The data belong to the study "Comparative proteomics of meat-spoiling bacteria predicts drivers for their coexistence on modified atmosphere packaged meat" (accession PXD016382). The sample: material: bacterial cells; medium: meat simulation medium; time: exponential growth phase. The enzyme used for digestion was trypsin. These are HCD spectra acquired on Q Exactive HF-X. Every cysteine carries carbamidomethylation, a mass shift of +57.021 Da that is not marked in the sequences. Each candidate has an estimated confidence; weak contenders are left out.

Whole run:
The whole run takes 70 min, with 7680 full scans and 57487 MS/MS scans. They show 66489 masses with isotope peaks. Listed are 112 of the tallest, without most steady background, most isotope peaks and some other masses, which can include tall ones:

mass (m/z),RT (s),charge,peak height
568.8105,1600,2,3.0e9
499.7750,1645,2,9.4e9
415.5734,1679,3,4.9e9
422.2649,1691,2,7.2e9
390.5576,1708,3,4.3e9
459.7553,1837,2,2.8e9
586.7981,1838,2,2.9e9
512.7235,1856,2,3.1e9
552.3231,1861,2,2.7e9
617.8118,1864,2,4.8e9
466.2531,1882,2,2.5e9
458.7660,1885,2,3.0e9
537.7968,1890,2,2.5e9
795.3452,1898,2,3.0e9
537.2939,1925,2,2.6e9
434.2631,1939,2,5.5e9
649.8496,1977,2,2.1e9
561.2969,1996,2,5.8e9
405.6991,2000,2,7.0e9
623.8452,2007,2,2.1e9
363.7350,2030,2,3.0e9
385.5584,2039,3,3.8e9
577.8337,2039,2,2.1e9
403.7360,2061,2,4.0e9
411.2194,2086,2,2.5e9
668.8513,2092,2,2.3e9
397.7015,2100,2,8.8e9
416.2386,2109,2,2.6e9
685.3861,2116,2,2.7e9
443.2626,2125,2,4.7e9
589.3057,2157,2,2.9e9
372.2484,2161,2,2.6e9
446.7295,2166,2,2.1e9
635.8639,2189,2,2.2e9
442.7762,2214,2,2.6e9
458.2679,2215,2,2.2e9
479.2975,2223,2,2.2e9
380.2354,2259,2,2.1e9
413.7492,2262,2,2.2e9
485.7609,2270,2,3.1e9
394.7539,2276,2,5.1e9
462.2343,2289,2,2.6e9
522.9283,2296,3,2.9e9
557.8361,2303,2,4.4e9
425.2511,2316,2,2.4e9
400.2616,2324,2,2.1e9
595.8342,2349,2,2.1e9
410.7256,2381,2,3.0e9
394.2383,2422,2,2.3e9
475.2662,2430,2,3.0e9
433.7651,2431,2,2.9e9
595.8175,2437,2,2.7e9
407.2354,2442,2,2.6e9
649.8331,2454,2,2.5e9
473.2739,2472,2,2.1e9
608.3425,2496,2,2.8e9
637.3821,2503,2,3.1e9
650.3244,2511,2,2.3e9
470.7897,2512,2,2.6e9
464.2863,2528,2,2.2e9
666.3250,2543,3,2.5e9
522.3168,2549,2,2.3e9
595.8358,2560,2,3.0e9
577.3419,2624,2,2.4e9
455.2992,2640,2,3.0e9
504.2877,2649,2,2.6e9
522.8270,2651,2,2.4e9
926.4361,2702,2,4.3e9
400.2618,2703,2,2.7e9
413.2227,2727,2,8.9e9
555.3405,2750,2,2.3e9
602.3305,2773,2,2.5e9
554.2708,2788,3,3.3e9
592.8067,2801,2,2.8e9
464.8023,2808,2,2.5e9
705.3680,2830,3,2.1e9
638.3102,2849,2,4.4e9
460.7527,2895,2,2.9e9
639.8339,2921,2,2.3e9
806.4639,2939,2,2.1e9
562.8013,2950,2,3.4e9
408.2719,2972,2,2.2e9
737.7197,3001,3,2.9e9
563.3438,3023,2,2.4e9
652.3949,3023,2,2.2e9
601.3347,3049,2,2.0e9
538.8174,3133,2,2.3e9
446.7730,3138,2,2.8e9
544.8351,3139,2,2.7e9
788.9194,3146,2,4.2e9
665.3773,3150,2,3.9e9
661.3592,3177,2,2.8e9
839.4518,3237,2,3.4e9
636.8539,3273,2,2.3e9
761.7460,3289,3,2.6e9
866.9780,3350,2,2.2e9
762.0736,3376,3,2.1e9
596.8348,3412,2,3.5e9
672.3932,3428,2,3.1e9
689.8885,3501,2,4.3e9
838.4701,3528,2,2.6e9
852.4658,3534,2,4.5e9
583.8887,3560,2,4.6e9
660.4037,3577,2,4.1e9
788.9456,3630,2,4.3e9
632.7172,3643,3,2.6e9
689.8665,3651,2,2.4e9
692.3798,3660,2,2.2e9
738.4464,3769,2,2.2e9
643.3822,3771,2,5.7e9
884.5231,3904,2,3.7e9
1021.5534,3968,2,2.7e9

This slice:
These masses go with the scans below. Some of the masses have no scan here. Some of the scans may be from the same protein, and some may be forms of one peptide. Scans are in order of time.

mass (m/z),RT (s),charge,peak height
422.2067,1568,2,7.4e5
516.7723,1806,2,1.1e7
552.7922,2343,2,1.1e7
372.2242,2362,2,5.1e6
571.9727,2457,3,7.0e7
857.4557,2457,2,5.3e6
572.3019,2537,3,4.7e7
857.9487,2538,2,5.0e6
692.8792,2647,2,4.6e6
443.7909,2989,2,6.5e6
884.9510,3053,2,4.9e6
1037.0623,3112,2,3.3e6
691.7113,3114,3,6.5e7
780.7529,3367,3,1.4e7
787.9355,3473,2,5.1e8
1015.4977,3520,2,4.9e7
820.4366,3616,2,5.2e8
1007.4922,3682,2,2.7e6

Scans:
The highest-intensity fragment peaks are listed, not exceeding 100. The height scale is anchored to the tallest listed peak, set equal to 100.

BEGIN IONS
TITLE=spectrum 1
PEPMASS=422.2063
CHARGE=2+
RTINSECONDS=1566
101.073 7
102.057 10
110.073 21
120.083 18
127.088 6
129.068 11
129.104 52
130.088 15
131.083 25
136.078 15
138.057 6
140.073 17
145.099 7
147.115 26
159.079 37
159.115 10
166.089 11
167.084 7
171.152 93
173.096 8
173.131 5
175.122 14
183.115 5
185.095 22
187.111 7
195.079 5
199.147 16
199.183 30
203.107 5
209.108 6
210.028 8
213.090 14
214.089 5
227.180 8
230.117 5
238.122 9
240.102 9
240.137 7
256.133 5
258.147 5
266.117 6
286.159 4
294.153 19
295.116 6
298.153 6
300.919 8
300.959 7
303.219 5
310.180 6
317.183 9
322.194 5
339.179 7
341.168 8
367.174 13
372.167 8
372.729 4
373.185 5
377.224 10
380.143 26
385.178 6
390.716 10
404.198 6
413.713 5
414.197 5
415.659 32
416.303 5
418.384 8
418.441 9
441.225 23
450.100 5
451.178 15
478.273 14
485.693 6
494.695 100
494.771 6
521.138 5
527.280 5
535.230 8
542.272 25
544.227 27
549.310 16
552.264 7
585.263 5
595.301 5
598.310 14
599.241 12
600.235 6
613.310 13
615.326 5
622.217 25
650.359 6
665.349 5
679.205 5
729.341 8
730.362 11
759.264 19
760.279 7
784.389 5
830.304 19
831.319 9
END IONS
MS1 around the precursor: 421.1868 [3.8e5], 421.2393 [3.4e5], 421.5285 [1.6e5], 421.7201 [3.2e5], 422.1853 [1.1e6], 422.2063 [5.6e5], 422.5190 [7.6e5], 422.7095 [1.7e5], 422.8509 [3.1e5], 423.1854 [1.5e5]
Proposed peptides: {"ETATFM[+15.9949]K": "90%"}
Source protein: Acetate kinase (ackA, A0A1D2LLN0)
Peak annotations:
- 102.057: a1
- 120.083: F immonium
- 129.104: y1-H2O
- 130.088: y1-NH3
- 147.115: y1
- 203.107: a2
- 213.090: b2-H2O
- 294.153: y2
- 298.153: y5-H2O²⁺
- 377.224: y3-CH4SO
- 385.178: b4-H2O
- 441.225: y3
- 478.273: y4-CH4SO
- 542.272: y4
- 549.310: y5-CH4SO
- 595.301: y5-H2O
- 613.310: y5
- 650.359: y6-CH4SO

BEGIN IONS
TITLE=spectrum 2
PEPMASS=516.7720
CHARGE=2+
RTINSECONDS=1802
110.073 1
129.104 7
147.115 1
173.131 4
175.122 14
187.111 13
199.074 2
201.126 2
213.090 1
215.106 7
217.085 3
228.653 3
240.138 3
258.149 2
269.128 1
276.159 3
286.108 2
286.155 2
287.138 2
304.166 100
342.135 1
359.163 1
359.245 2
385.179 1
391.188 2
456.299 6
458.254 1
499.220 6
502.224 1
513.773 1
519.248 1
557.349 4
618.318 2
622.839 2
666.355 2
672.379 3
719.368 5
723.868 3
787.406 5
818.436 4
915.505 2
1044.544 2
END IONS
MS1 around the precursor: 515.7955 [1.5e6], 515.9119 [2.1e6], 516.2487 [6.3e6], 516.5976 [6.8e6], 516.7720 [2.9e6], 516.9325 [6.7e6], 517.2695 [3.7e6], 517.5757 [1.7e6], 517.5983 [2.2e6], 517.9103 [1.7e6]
Proposed peptides: {"DVVTVQN[+0.9840]EK": "99%"}
Source protein: Acetate kinase (ackA, A0A1D2LLN0)
Peak annotations:
- 129.104: y1-H2O
- 147.115: y1
- 187.111: a2
- 215.106: b2
- 258.149: y2-H2O
- 276.159: y2
- 391.188: y3
- 502.224: y4-NH3
- 519.248: y4
- 618.318: y5
- 719.368: y6
- 818.436: y7

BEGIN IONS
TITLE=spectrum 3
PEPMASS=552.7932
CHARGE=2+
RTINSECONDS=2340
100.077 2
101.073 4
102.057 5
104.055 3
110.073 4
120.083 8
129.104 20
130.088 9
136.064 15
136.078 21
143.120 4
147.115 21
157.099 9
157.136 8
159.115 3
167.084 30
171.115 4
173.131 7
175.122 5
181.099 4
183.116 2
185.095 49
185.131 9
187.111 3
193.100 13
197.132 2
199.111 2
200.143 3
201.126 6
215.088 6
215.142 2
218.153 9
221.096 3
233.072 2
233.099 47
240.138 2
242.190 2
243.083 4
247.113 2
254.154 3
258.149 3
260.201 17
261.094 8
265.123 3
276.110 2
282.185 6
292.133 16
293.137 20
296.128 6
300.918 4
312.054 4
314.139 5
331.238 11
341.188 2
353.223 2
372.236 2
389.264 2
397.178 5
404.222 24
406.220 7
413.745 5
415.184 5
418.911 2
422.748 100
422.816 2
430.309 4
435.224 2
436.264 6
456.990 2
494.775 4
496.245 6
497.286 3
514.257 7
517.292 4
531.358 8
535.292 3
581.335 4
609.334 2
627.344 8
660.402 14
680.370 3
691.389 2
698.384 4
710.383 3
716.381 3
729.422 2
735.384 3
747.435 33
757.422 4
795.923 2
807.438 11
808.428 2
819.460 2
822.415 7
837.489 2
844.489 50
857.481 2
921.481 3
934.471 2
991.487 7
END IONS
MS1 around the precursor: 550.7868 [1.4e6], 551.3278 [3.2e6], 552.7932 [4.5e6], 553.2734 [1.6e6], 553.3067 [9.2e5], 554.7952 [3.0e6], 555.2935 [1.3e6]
Proposed peptides: {"EMPSETVLAK": "90%", "EMPSETVIAK": "5%"}
Mass alone cannot separate the I and L versions.
Source protein: Acetate kinase (ackA, A0A1D2LLN0)
Peak annotations under the best match:
- 102.057: a1
- 104.055: M immonium
- 129.104: y1-H2O
- 130.088: y1-NH3
- 147.115: y1
- 157.099: PS-CO internal
- 157.136: LA-CO internal
- 167.084: PS-H2O internal
- 185.095: PS internal
- 185.131: LA internal
- 200.143: y2-H2O
- 201.126: y2-NH3
- 218.153: y2
- 233.099: a2
- 243.083: b2-H2O
- 261.094: b2
- 296.128: PSE-H2O internal
- 314.139: PSE internal
- 331.238: y3
- 413.745: y8-H2O²⁺
- 422.748: y8²⁺
- 430.309: y4
- 514.257: PSETV internal
- 531.358: y5
- 627.344: PSETVL internal
- 660.402: y6
- 729.422: y7-H2O
- 747.435: y7
- 844.489: y8

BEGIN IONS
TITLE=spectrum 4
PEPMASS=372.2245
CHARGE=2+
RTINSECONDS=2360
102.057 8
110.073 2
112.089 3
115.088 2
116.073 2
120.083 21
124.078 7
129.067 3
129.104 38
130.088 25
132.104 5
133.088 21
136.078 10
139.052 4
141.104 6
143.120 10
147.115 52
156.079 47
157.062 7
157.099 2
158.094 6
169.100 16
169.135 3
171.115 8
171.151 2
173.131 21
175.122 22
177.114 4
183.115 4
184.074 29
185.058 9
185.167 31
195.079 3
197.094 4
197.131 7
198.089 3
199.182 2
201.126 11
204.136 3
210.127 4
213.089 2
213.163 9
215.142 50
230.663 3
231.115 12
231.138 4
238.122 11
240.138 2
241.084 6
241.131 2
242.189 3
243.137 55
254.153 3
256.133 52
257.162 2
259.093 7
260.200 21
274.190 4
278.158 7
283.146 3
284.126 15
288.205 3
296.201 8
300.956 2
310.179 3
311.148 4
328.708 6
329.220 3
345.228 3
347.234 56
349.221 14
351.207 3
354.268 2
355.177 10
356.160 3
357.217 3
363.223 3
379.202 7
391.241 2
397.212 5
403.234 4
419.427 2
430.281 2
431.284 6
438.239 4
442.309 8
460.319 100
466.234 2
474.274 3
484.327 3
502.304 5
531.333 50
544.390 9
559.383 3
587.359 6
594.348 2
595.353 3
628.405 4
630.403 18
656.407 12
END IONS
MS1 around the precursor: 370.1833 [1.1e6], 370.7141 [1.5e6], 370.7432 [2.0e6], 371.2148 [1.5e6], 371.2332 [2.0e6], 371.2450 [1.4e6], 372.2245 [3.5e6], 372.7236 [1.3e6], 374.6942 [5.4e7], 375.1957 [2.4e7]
Proposed peptides: {"DS[-18.0106]VISIK": "50%", "D[-18.0106]SVISIK": "40%"}
Too few site-determining ions to place the modification firmly.
Source protein: Acetate kinase (ackA, A0A1D2LLN0)
Peak annotations under the best match:
- 129.104: y1-H2O
- 130.088: y1-NH3
- 147.115: y1
- 157.062: a2
- 185.058: b2
- 230.663: y4²⁺
- 242.189: y2-H2O
- 256.133: a3
- 260.200: y2
- 284.126: b3
- 329.220: y3-H2O
- 347.234: y3
- 363.223: prec-H2O²⁺
- 379.202: b4-H2O
- 397.212: b4
- 442.309: y4-H2O
- 460.319: y4
- 466.234: b5-H2O
- 559.383: y5
- 628.405: y6

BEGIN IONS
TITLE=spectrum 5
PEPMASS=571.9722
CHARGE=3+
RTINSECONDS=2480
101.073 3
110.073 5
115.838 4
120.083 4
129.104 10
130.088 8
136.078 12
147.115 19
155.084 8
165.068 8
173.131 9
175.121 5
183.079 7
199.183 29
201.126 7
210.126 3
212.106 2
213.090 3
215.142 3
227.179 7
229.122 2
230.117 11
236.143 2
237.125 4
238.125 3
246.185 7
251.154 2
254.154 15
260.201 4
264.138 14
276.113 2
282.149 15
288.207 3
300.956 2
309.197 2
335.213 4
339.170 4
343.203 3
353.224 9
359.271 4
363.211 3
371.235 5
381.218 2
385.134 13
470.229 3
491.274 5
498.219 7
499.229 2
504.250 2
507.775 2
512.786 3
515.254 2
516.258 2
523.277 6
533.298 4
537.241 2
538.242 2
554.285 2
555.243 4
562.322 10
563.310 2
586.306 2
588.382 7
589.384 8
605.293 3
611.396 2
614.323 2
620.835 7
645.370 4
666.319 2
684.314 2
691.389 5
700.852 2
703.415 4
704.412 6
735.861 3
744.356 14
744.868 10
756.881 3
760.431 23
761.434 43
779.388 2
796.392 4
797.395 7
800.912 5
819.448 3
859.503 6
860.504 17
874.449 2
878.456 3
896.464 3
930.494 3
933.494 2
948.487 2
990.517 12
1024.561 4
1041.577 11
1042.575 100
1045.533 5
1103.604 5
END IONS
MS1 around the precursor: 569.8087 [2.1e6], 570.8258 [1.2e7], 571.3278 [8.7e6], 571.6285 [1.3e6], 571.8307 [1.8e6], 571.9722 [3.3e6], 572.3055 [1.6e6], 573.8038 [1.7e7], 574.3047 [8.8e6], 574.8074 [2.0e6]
Proposed peptides: {"IISCHIGNGASICAIK": "99%"}
Source protein: Acetate kinase (ackA, A0A1D2LLN0)
Peak annotations:
- 110.073: H immonium
- 129.104: y1-H2O
- 130.088: y1-NH3
- 147.115: y1
- 199.183: a2
- 227.179: b2
- 260.201: y2
- 491.274: y4
- 620.835: y12²⁺
- 691.389: y6
- 700.852: y13²⁺
- 735.861: y14-NH3²⁺
- 800.912: y15²⁺
- 819.448: y8
- 933.494: y9
- 990.517: y10
- 1103.604: y11

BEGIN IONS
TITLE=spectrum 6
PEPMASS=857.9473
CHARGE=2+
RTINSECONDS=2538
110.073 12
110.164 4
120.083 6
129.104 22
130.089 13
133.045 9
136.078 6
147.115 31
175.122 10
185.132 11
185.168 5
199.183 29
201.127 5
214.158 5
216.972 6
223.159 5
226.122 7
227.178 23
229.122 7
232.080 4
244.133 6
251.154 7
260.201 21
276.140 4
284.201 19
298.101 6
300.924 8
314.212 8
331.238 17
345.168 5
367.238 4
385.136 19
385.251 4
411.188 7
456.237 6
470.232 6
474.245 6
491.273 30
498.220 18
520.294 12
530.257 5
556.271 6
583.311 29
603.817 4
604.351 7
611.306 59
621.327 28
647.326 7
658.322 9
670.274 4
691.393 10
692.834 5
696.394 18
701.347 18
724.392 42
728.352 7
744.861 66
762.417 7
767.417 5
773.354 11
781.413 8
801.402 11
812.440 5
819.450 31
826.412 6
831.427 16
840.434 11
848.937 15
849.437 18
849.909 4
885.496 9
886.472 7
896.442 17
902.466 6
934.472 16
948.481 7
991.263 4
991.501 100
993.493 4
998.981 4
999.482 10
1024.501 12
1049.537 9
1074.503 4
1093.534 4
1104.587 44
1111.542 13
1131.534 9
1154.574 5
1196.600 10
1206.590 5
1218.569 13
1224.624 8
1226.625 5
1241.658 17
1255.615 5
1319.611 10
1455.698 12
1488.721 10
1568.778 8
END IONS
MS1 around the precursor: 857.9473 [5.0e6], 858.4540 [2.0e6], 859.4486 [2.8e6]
Against scan 5, this peptide measures about 0.99 Da heavier. Shared peaks include scan 5's b2, y1, y2, y4, y6 and y8. Shifted by that mass, divided by the ion's charge: that scan's y9 to 934.472, y10 to 991.501, y11 to 1104.587, y12²⁺ to 621.327, y13²⁺ to 701.347.
Proposed peptides: {"IISCHIGN[+0.9840]GASICAIK": "99%"}
Source protein: Acetate kinase (ackA, A0A1D2LLN0)
Peak annotations:
- 110.073: H immonium
- 129.104: y1-H2O
- 130.089: y1-NH3
- 133.045: C(cam) immonium
- 147.115: y1
- 185.132: AI internal
- 199.183: a2
- 201.127: IS internal
- 223.159: HI-CO internal
- 227.178: b2
- 232.080: CA internal
- 251.154: HI internal
- 260.201: y2
- 298.101: CH internal
- 314.212: b3
- 331.238: y3
- 385.136: SCH internal
- 411.188: CHI internal
- 456.237: b4-H2O
- 474.245: b4
- 491.273: y4
- 498.220: ISCH internal
- 556.271: b11²⁺
- 583.311: a5
- 604.351: y5
- 611.306: b5
- 621.327: y12²⁺
- 691.393: y6
- 692.834: b13²⁺
- 696.394: a6
- 701.347: y13²⁺
- 724.392: b6
- 728.352: b14²⁺
- 744.861: y14²⁺
- 781.413: b7
- 801.402: y15²⁺
- 819.450: y8
- 848.937: prec-H2O²⁺
- 849.437: prec-NH3²⁺
- 896.442: b8
- 934.472: y9
- 991.501: y10
- 1024.501: b10
- 1093.534: b11-H2O
- 1104.587: y11
- 1111.542: b11
- 1224.624: b12
- 1241.658: y12
- 1455.698: b14
- 1488.721: y14
- 1568.778: b15

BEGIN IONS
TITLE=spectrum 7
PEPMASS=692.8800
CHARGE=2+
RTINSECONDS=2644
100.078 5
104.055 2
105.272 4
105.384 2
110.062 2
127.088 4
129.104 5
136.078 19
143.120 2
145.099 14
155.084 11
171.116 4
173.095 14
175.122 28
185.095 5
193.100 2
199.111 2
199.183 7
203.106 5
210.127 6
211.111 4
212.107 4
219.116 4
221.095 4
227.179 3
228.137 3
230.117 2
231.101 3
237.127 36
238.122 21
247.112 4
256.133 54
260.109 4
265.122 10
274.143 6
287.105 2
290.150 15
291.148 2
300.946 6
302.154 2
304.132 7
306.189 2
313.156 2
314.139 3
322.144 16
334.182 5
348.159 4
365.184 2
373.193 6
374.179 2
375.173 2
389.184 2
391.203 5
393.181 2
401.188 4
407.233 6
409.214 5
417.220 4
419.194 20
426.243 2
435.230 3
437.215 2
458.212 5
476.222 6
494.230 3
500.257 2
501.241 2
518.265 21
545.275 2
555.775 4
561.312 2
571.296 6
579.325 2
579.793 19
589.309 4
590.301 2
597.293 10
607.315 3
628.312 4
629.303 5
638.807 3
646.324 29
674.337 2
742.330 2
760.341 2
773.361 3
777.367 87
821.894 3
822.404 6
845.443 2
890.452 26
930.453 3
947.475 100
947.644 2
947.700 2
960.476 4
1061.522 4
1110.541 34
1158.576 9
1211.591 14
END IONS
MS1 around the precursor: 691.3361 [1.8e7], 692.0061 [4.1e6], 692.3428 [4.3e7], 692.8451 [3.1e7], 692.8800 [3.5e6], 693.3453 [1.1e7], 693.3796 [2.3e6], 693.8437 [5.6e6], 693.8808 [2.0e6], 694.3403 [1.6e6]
Proposed peptides: {"IIPTDEEVEIAR": "55%"}
Source protein: Acetate kinase (ackA, A0A1D2LLN0), if the peptide is right
Peak annotations:
- 175.122: y1
- 199.183: a2
- 227.179: b2
- 579.793: y10²⁺
- 845.443: y7
- 960.476: y8
- 1061.522: y9
- 1158.576: y10

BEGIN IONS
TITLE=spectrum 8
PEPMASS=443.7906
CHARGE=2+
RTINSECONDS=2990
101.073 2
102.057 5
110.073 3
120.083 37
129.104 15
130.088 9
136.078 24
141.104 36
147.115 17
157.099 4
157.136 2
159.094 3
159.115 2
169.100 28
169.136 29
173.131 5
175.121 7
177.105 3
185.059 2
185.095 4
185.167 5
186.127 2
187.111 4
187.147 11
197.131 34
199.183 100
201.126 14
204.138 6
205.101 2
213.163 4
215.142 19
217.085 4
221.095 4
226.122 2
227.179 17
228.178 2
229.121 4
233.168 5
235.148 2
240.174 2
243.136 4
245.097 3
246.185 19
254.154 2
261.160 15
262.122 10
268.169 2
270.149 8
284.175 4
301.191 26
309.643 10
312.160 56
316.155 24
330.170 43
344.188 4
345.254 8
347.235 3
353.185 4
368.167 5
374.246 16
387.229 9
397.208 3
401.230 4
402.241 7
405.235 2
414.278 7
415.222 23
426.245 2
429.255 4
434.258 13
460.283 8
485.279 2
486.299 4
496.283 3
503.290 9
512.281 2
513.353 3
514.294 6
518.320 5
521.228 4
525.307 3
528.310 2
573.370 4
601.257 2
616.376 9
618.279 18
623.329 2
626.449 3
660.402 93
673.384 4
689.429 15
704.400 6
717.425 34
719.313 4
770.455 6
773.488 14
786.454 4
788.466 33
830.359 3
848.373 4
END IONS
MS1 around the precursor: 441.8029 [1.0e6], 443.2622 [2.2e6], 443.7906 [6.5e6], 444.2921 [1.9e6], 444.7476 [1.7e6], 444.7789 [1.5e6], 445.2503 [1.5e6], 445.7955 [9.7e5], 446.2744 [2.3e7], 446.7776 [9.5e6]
Proposed peptides: {"LISLDVVK": "99%"}
Source protein: Acetate kinase (ackA, A0A1D2LLN0)
Peak annotations:
- 129.104: y1-H2O
- 130.088: y1-NH3
- 147.115: y1
- 199.183: a2
- 227.179: b2
- 246.185: y2
- 316.155: SLD internal
- 345.254: y3
- 415.222: SLDV internal
- 460.283: y4
- 573.370: y5
- 660.402: y6
- 773.488: y7

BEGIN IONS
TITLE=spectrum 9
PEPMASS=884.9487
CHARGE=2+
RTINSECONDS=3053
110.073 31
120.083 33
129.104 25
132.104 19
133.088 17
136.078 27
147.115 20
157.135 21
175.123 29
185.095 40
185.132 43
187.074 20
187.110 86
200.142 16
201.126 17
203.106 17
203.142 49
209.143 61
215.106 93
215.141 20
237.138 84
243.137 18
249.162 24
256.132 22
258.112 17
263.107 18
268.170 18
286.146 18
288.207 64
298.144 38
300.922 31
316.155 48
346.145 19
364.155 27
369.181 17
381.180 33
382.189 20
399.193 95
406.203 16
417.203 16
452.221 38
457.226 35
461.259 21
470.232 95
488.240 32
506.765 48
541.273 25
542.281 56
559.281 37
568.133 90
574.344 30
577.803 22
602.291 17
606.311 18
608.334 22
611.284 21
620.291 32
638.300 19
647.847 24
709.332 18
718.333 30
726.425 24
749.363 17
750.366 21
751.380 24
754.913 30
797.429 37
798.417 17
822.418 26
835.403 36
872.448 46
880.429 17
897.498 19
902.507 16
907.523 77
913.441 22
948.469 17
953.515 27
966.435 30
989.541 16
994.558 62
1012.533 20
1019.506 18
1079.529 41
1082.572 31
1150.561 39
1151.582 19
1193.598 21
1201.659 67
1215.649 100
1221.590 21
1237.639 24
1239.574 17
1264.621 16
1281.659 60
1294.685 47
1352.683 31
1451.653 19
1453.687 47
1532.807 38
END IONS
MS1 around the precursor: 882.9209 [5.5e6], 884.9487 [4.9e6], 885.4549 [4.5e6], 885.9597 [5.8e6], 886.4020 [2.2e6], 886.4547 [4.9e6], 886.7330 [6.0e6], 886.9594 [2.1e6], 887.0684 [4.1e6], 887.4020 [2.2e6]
Proposed peptides: {"DVTTAAQEGVHQSELAL": "99%"}
Source protein: Acetate kinase (ackA, A0A1D2LLN0)
Peak annotations:
- 110.073: H immonium
- 132.104: y1
- 185.132: y2-H2O
- 187.110: a2
- 203.142: y2
- 215.106: b2
- 286.146: EGV internal
- 298.144: b3-H2O
- 316.155: b3
- 399.193: b4-H2O
- 417.203: b4
- 470.232: b5-H2O
- 488.240: b5
- 541.273: b6-H2O
- 559.281: b6
- 718.333: b14-H2O²⁺
- 797.429: y7
- 953.515: y9
- 1082.572: y10
- 1193.598: y11-NH3
- 1264.621: y12-NH3
- 1281.659: y12
- 1453.687: b14

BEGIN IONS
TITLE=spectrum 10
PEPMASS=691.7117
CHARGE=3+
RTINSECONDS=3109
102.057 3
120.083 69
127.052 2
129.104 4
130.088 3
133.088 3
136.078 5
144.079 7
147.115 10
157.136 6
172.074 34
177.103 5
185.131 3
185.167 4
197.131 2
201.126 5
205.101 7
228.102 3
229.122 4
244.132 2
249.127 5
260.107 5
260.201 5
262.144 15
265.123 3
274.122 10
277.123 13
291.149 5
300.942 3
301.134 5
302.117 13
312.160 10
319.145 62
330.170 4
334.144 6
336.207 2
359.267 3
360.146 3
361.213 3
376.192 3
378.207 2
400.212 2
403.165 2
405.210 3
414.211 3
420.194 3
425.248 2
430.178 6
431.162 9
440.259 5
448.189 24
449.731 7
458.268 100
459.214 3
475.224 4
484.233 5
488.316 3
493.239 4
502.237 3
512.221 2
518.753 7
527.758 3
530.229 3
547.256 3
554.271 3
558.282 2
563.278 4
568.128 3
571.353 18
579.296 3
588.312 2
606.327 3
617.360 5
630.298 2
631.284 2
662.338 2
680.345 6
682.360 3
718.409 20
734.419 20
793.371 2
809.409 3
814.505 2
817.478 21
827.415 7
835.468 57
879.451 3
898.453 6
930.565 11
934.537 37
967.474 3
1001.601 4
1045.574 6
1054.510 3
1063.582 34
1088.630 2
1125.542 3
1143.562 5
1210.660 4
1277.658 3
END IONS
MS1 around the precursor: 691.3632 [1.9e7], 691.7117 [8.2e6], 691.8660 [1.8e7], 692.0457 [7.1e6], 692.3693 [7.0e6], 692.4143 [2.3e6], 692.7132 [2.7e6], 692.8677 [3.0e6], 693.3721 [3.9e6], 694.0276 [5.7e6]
Proposed peptides: {"VVHGGETFASSALVTEEVLK": "99%"}
Source protein: Acetate kinase (ackA, A0A1D2LLN0)
Peak annotations:
- 102.057: E immonium
- 120.083: F immonium
- 129.104: y1-H2O
- 130.088: y1-NH3
- 147.115: y1
- 260.201: y2
- 312.160: VTE-H2O internal
- 330.170: VTE internal
- 336.207: b3
- 359.267: y3
- 360.146: TEE internal
- 405.210: b8-H2O²⁺
- 414.211: b8²⁺
- 449.731: b9²⁺
- 459.214: VTEE internal
- 488.316: y4
- 527.758: b11-H2O²⁺
- 563.278: b12-H2O²⁺
- 579.296: b6
- 617.360: y5
- 662.338: b7-H2O
- 680.345: b7
- 718.409: y6
- 809.409: b8-H2O
- 817.478: y7
- 827.415: b8
- 898.453: b9
- 930.565: y8
- 967.474: b10-H2O
- 1001.601: y9
- 1054.510: b11-H2O
- 1088.630: y10
- 1125.542: b12-H2O
- 1143.562: b12
Another precursor seems to contribute: NGFEVTYLPVDK [z=2] - b2 172.074, y2 262.144, b3 319.145, y3 361.213, b4 448.189, y4 458.268, b5 547.256, y5 571.353, y6 734.419, y7 835.468, y8 934.537, y9 1063.582

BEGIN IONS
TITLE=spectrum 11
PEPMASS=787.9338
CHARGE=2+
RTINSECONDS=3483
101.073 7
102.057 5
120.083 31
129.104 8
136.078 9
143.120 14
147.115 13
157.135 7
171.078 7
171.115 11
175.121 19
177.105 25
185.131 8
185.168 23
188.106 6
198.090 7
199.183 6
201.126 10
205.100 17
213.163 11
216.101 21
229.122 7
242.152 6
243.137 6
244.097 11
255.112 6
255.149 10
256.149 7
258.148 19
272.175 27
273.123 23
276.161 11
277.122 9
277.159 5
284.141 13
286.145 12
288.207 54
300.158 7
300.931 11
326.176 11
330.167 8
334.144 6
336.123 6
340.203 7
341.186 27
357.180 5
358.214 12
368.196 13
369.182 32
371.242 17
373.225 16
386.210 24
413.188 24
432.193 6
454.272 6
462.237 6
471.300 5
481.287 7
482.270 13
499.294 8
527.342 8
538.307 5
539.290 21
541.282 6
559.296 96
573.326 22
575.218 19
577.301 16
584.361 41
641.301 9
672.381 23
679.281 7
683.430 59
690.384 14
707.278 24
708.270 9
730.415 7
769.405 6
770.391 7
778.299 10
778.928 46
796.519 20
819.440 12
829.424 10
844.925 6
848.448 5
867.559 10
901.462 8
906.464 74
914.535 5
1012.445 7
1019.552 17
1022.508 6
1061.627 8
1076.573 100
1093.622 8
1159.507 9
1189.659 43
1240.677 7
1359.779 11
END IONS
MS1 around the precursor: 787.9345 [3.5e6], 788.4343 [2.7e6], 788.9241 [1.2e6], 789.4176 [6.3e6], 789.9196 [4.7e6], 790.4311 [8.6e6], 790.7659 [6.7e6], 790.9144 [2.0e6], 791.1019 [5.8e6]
Proposed peptides: {"QSGLLGISELSSDLR": "99%"}
Source protein: Acetate kinase (ackA, A0A1D2LLN0)
Peak annotations:
- 101.073: a1
- 102.057: E immonium
- 175.121: y1
- 188.106: a2
- 198.090: b2-H2O
- 216.101: b2
- 255.112: b3-H2O
- 258.148: SGL internal
- 273.123: b3
- 288.207: y2
- 358.214: a4
- 368.196: b4-H2O
- 369.182: b4-NH3
- 386.210: b4
- 471.300: a5
- 481.287: b5-H2O
- 482.270: b5-NH3
- 499.294: b5
- 538.307: b6-H2O
- 539.290: b6-NH3
- 559.296: y5-H2O
- 577.301: y5
- 672.381: y6-H2O
- 690.384: y6
- 778.928: prec-H2O²⁺
- 906.464: y8
- 1019.552: y9
- 1076.573: y10
- 1189.659: y11

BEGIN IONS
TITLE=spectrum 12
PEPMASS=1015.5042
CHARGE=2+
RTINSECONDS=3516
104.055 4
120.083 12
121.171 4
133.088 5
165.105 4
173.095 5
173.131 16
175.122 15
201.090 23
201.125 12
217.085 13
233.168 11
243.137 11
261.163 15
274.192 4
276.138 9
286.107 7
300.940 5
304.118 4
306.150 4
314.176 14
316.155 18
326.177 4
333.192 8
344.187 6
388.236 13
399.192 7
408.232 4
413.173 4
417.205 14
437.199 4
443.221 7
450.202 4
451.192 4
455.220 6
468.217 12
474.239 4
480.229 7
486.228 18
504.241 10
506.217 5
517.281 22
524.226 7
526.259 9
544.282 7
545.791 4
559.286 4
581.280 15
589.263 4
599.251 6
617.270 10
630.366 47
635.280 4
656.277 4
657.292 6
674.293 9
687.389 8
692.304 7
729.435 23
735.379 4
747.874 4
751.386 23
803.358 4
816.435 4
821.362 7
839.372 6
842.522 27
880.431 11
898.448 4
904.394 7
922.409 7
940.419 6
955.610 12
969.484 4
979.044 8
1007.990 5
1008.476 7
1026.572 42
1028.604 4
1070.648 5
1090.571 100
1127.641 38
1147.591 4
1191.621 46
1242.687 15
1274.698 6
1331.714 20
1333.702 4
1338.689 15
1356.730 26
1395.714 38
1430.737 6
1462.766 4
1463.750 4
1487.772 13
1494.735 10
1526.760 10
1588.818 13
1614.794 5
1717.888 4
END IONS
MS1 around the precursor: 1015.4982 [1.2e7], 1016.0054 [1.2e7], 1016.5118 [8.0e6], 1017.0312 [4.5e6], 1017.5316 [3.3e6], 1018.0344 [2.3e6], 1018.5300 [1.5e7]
Proposed peptides: {"SLDTSMGFTPLEGLTM[+15.9949]GTR": "90%"}
Source protein: Acetate kinase (ackA, A0A1D2LLN0)
Peak annotations:
- 104.055: M immonium
- 120.083: F immonium
- 173.131: a2
- 175.122: y1
- 201.125: b2
- 286.107: DTS-H2O internal
- 304.118: DTS internal
- 306.150: GFT internal
- 316.155: b3
- 333.192: y3
- 399.192: b4-H2O
- 417.205: b4
- 480.229: y4
- 486.228: b5-H2O
- 504.241: b5
- 545.791: y10²⁺
- 581.280: y5
- 617.270: b6-H2O
- 635.280: b6
- 674.293: b7-H2O
- 687.389: y7-CH4SO
- 692.304: b7
- 751.386: y7
- 816.435: y8-CH4SO
- 821.362: b8-H2O
- 839.372: b8
- 880.431: y8
- 922.409: b9-H2O
- 940.419: b9
- 1026.572: y10-CH4SO
- 1090.571: y10
- 1191.621: y11
- 1274.698: y12-CH4SO
- 1331.714: y13-CH4SO
- 1338.689: y12
- 1395.714: y13
- 1462.766: y14-CH4SO
- 1526.760: y14
Another precursor seems to contribute: AEIETMNDGDILVLENVR [z=2] - b2 201.090, y2 274.192, b3 314.176, y3 388.236, b4 443.221, y4 517.281, y5 630.366, y6 729.435, y7 842.522, y8 955.610, y11 1242.687, y12 1356.730, y13 1487.772, y14 1588.818

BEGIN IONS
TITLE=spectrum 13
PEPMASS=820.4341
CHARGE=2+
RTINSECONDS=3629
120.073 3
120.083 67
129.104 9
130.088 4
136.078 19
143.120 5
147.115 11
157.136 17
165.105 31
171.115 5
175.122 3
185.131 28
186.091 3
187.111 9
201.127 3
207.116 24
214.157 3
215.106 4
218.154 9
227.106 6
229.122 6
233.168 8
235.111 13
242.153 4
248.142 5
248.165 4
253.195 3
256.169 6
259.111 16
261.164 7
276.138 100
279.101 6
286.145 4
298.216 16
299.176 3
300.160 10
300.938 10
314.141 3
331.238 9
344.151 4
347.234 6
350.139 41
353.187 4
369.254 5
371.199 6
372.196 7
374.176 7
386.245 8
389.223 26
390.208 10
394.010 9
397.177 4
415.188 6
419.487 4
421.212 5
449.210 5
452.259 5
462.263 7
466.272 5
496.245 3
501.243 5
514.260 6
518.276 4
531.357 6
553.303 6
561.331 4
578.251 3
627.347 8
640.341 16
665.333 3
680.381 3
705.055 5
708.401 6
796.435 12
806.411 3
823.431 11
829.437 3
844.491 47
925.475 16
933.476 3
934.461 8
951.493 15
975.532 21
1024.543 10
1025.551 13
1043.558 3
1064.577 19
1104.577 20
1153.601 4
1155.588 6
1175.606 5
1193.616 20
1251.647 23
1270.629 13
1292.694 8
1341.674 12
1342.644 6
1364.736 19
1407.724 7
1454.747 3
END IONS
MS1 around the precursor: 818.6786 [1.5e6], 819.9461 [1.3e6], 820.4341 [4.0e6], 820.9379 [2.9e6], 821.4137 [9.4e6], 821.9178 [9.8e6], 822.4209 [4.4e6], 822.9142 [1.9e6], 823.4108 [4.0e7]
Compared with scan 3, the neutral mass is about 535.28 Da heavier. Shared peaks include scan 3's y1, y2, y3, y5 and y8.
Proposed peptides: {"FQLFEMPSETVLAK": "99%"}
Source protein: Acetate kinase (ackA, A0A1D2LLN0)
Peak annotations:
- 120.083: F immonium
- 129.104: y1-H2O
- 130.088: y1-NH3
- 147.115: y1
- 201.127: y2-NH3
- 218.154: y2
- 248.142: a2
- 259.111: b2-NH3
- 276.138: b2
- 314.141: PSE internal
- 331.238: y3
- 372.196: b3-NH3
- 389.223: b3
- 390.208: LFE internal
- 415.188: PSET internal
- 514.260: PSETV internal
- 531.357: y5
- 627.347: PSETVL internal
- 665.333: b5
- 844.491: y8
- 975.532: y9
- 1104.577: y10
- 1251.647: y11
- 1364.736: y12
Another precursor seems to contribute: AYDVELQDFVDSIK [z=2] - b2 235.111, y3 347.234, b3 350.139, b4 449.210, y4 462.263, y5 561.331, b5 578.251, y6 708.401, y7 823.431, y8 951.493, y9 1064.577, y10 1193.616, y11 1292.694, y12 1407.724

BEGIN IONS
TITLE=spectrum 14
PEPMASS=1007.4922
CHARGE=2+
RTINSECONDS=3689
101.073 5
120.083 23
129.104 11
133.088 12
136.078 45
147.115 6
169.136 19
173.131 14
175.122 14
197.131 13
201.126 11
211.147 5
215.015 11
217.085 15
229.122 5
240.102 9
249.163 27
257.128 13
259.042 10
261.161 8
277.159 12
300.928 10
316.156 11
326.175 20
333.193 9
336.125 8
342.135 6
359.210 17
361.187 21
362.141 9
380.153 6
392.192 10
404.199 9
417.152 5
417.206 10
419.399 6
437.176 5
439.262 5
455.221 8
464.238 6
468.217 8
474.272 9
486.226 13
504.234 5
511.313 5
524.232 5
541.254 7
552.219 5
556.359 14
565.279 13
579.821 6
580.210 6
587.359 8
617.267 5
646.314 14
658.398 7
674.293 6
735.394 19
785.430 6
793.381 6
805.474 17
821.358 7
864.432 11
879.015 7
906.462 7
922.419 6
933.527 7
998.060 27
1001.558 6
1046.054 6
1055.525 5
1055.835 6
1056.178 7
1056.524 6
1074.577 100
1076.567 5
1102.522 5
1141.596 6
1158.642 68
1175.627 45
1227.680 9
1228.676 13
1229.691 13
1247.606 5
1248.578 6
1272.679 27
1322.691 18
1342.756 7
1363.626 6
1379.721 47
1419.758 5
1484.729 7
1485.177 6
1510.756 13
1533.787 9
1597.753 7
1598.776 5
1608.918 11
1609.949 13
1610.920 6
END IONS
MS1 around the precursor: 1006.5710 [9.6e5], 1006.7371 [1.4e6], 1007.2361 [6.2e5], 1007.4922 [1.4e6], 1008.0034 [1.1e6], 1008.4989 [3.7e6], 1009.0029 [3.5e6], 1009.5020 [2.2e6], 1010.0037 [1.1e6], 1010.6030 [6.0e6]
Relative to scan 12, this peptide measures about 16.02 Da lighter. The peaks in common include scan 12's b2, b3, b4, b5, y1 and y3. Shifted by that mass: that scan's y12 to 1322.691, y14 to 1510.756.
Proposed peptides: {"SLDTSMGFTPLEGLTMGTR": "90%"}
Source protein: Acetate kinase (ackA, A0A1D2LLN0)
Peak annotations:
- 120.083: F immonium
- 173.131: a2
- 175.122: y1
- 201.126: b2
- 316.156: b3
- 333.193: y3
- 417.206: b4
- 464.238: y4
- 486.226: b5-H2O
- 504.234: b5
- 565.279: y5
- 617.267: b6-H2O
- 674.293: b7-H2O
- 735.394: y7
- 821.358: b8-H2O
- 864.432: y8
- 922.419: b9-H2O
- 1074.577: y10
- 1175.627: y11
- 1322.691: y12
- 1379.721: y13
- 1510.756: y14

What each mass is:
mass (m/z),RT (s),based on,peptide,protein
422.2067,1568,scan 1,ETATFM[+15.9949]K,ackA
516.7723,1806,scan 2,DVVTVQN[+0.9840]EK,ackA
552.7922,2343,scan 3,EMPSETVLAK,ackA
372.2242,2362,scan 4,DS[-18.0106]VISIK (site uncertain),ackA
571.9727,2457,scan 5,IISCHIGNGASICAIK,ackA
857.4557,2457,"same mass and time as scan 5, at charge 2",IISCHIGNGASICAIK,ackA
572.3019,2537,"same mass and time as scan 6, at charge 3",IISCHIGN[+0.9840]GASICAIK,ackA
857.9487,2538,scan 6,IISCHIGN[+0.9840]GASICAIK,ackA
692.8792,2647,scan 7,IIPTDEEVEIAR (uncertain),"ackA, if the peptide is right"
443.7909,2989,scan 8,LISLDVVK,ackA
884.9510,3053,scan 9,DVTTAAQEGVHQSELAL,ackA
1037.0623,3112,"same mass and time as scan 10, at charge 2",VVHGGETFASSALVTEEVLK,ackA
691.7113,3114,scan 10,VVHGGETFASSALVTEEVLK,ackA
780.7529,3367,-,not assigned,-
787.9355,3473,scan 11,QSGLLGISELSSDLR,ackA
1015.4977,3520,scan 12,SLDTSMGFTPLEGLTM[+15.9949]GTR,ackA
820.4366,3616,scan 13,FQLFEMPSETVLAK,ackA
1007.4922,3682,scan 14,SLDTSMGFTPLEGLTMGTR,ackA

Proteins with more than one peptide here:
- Scans 1, 2, 3, 4, 5, 6, 8, 9, 10, 11, 12, 13 and 14: 11 peptides of Acetate kinase (ackA, A0A1D2LLN0). These scans cover residues 16-29, 39-45, 72-79, 91-110, 189-195, 203-218, 222-240, 270-301 and 393-401 of its 401 residues. Scan 7 may belong here too.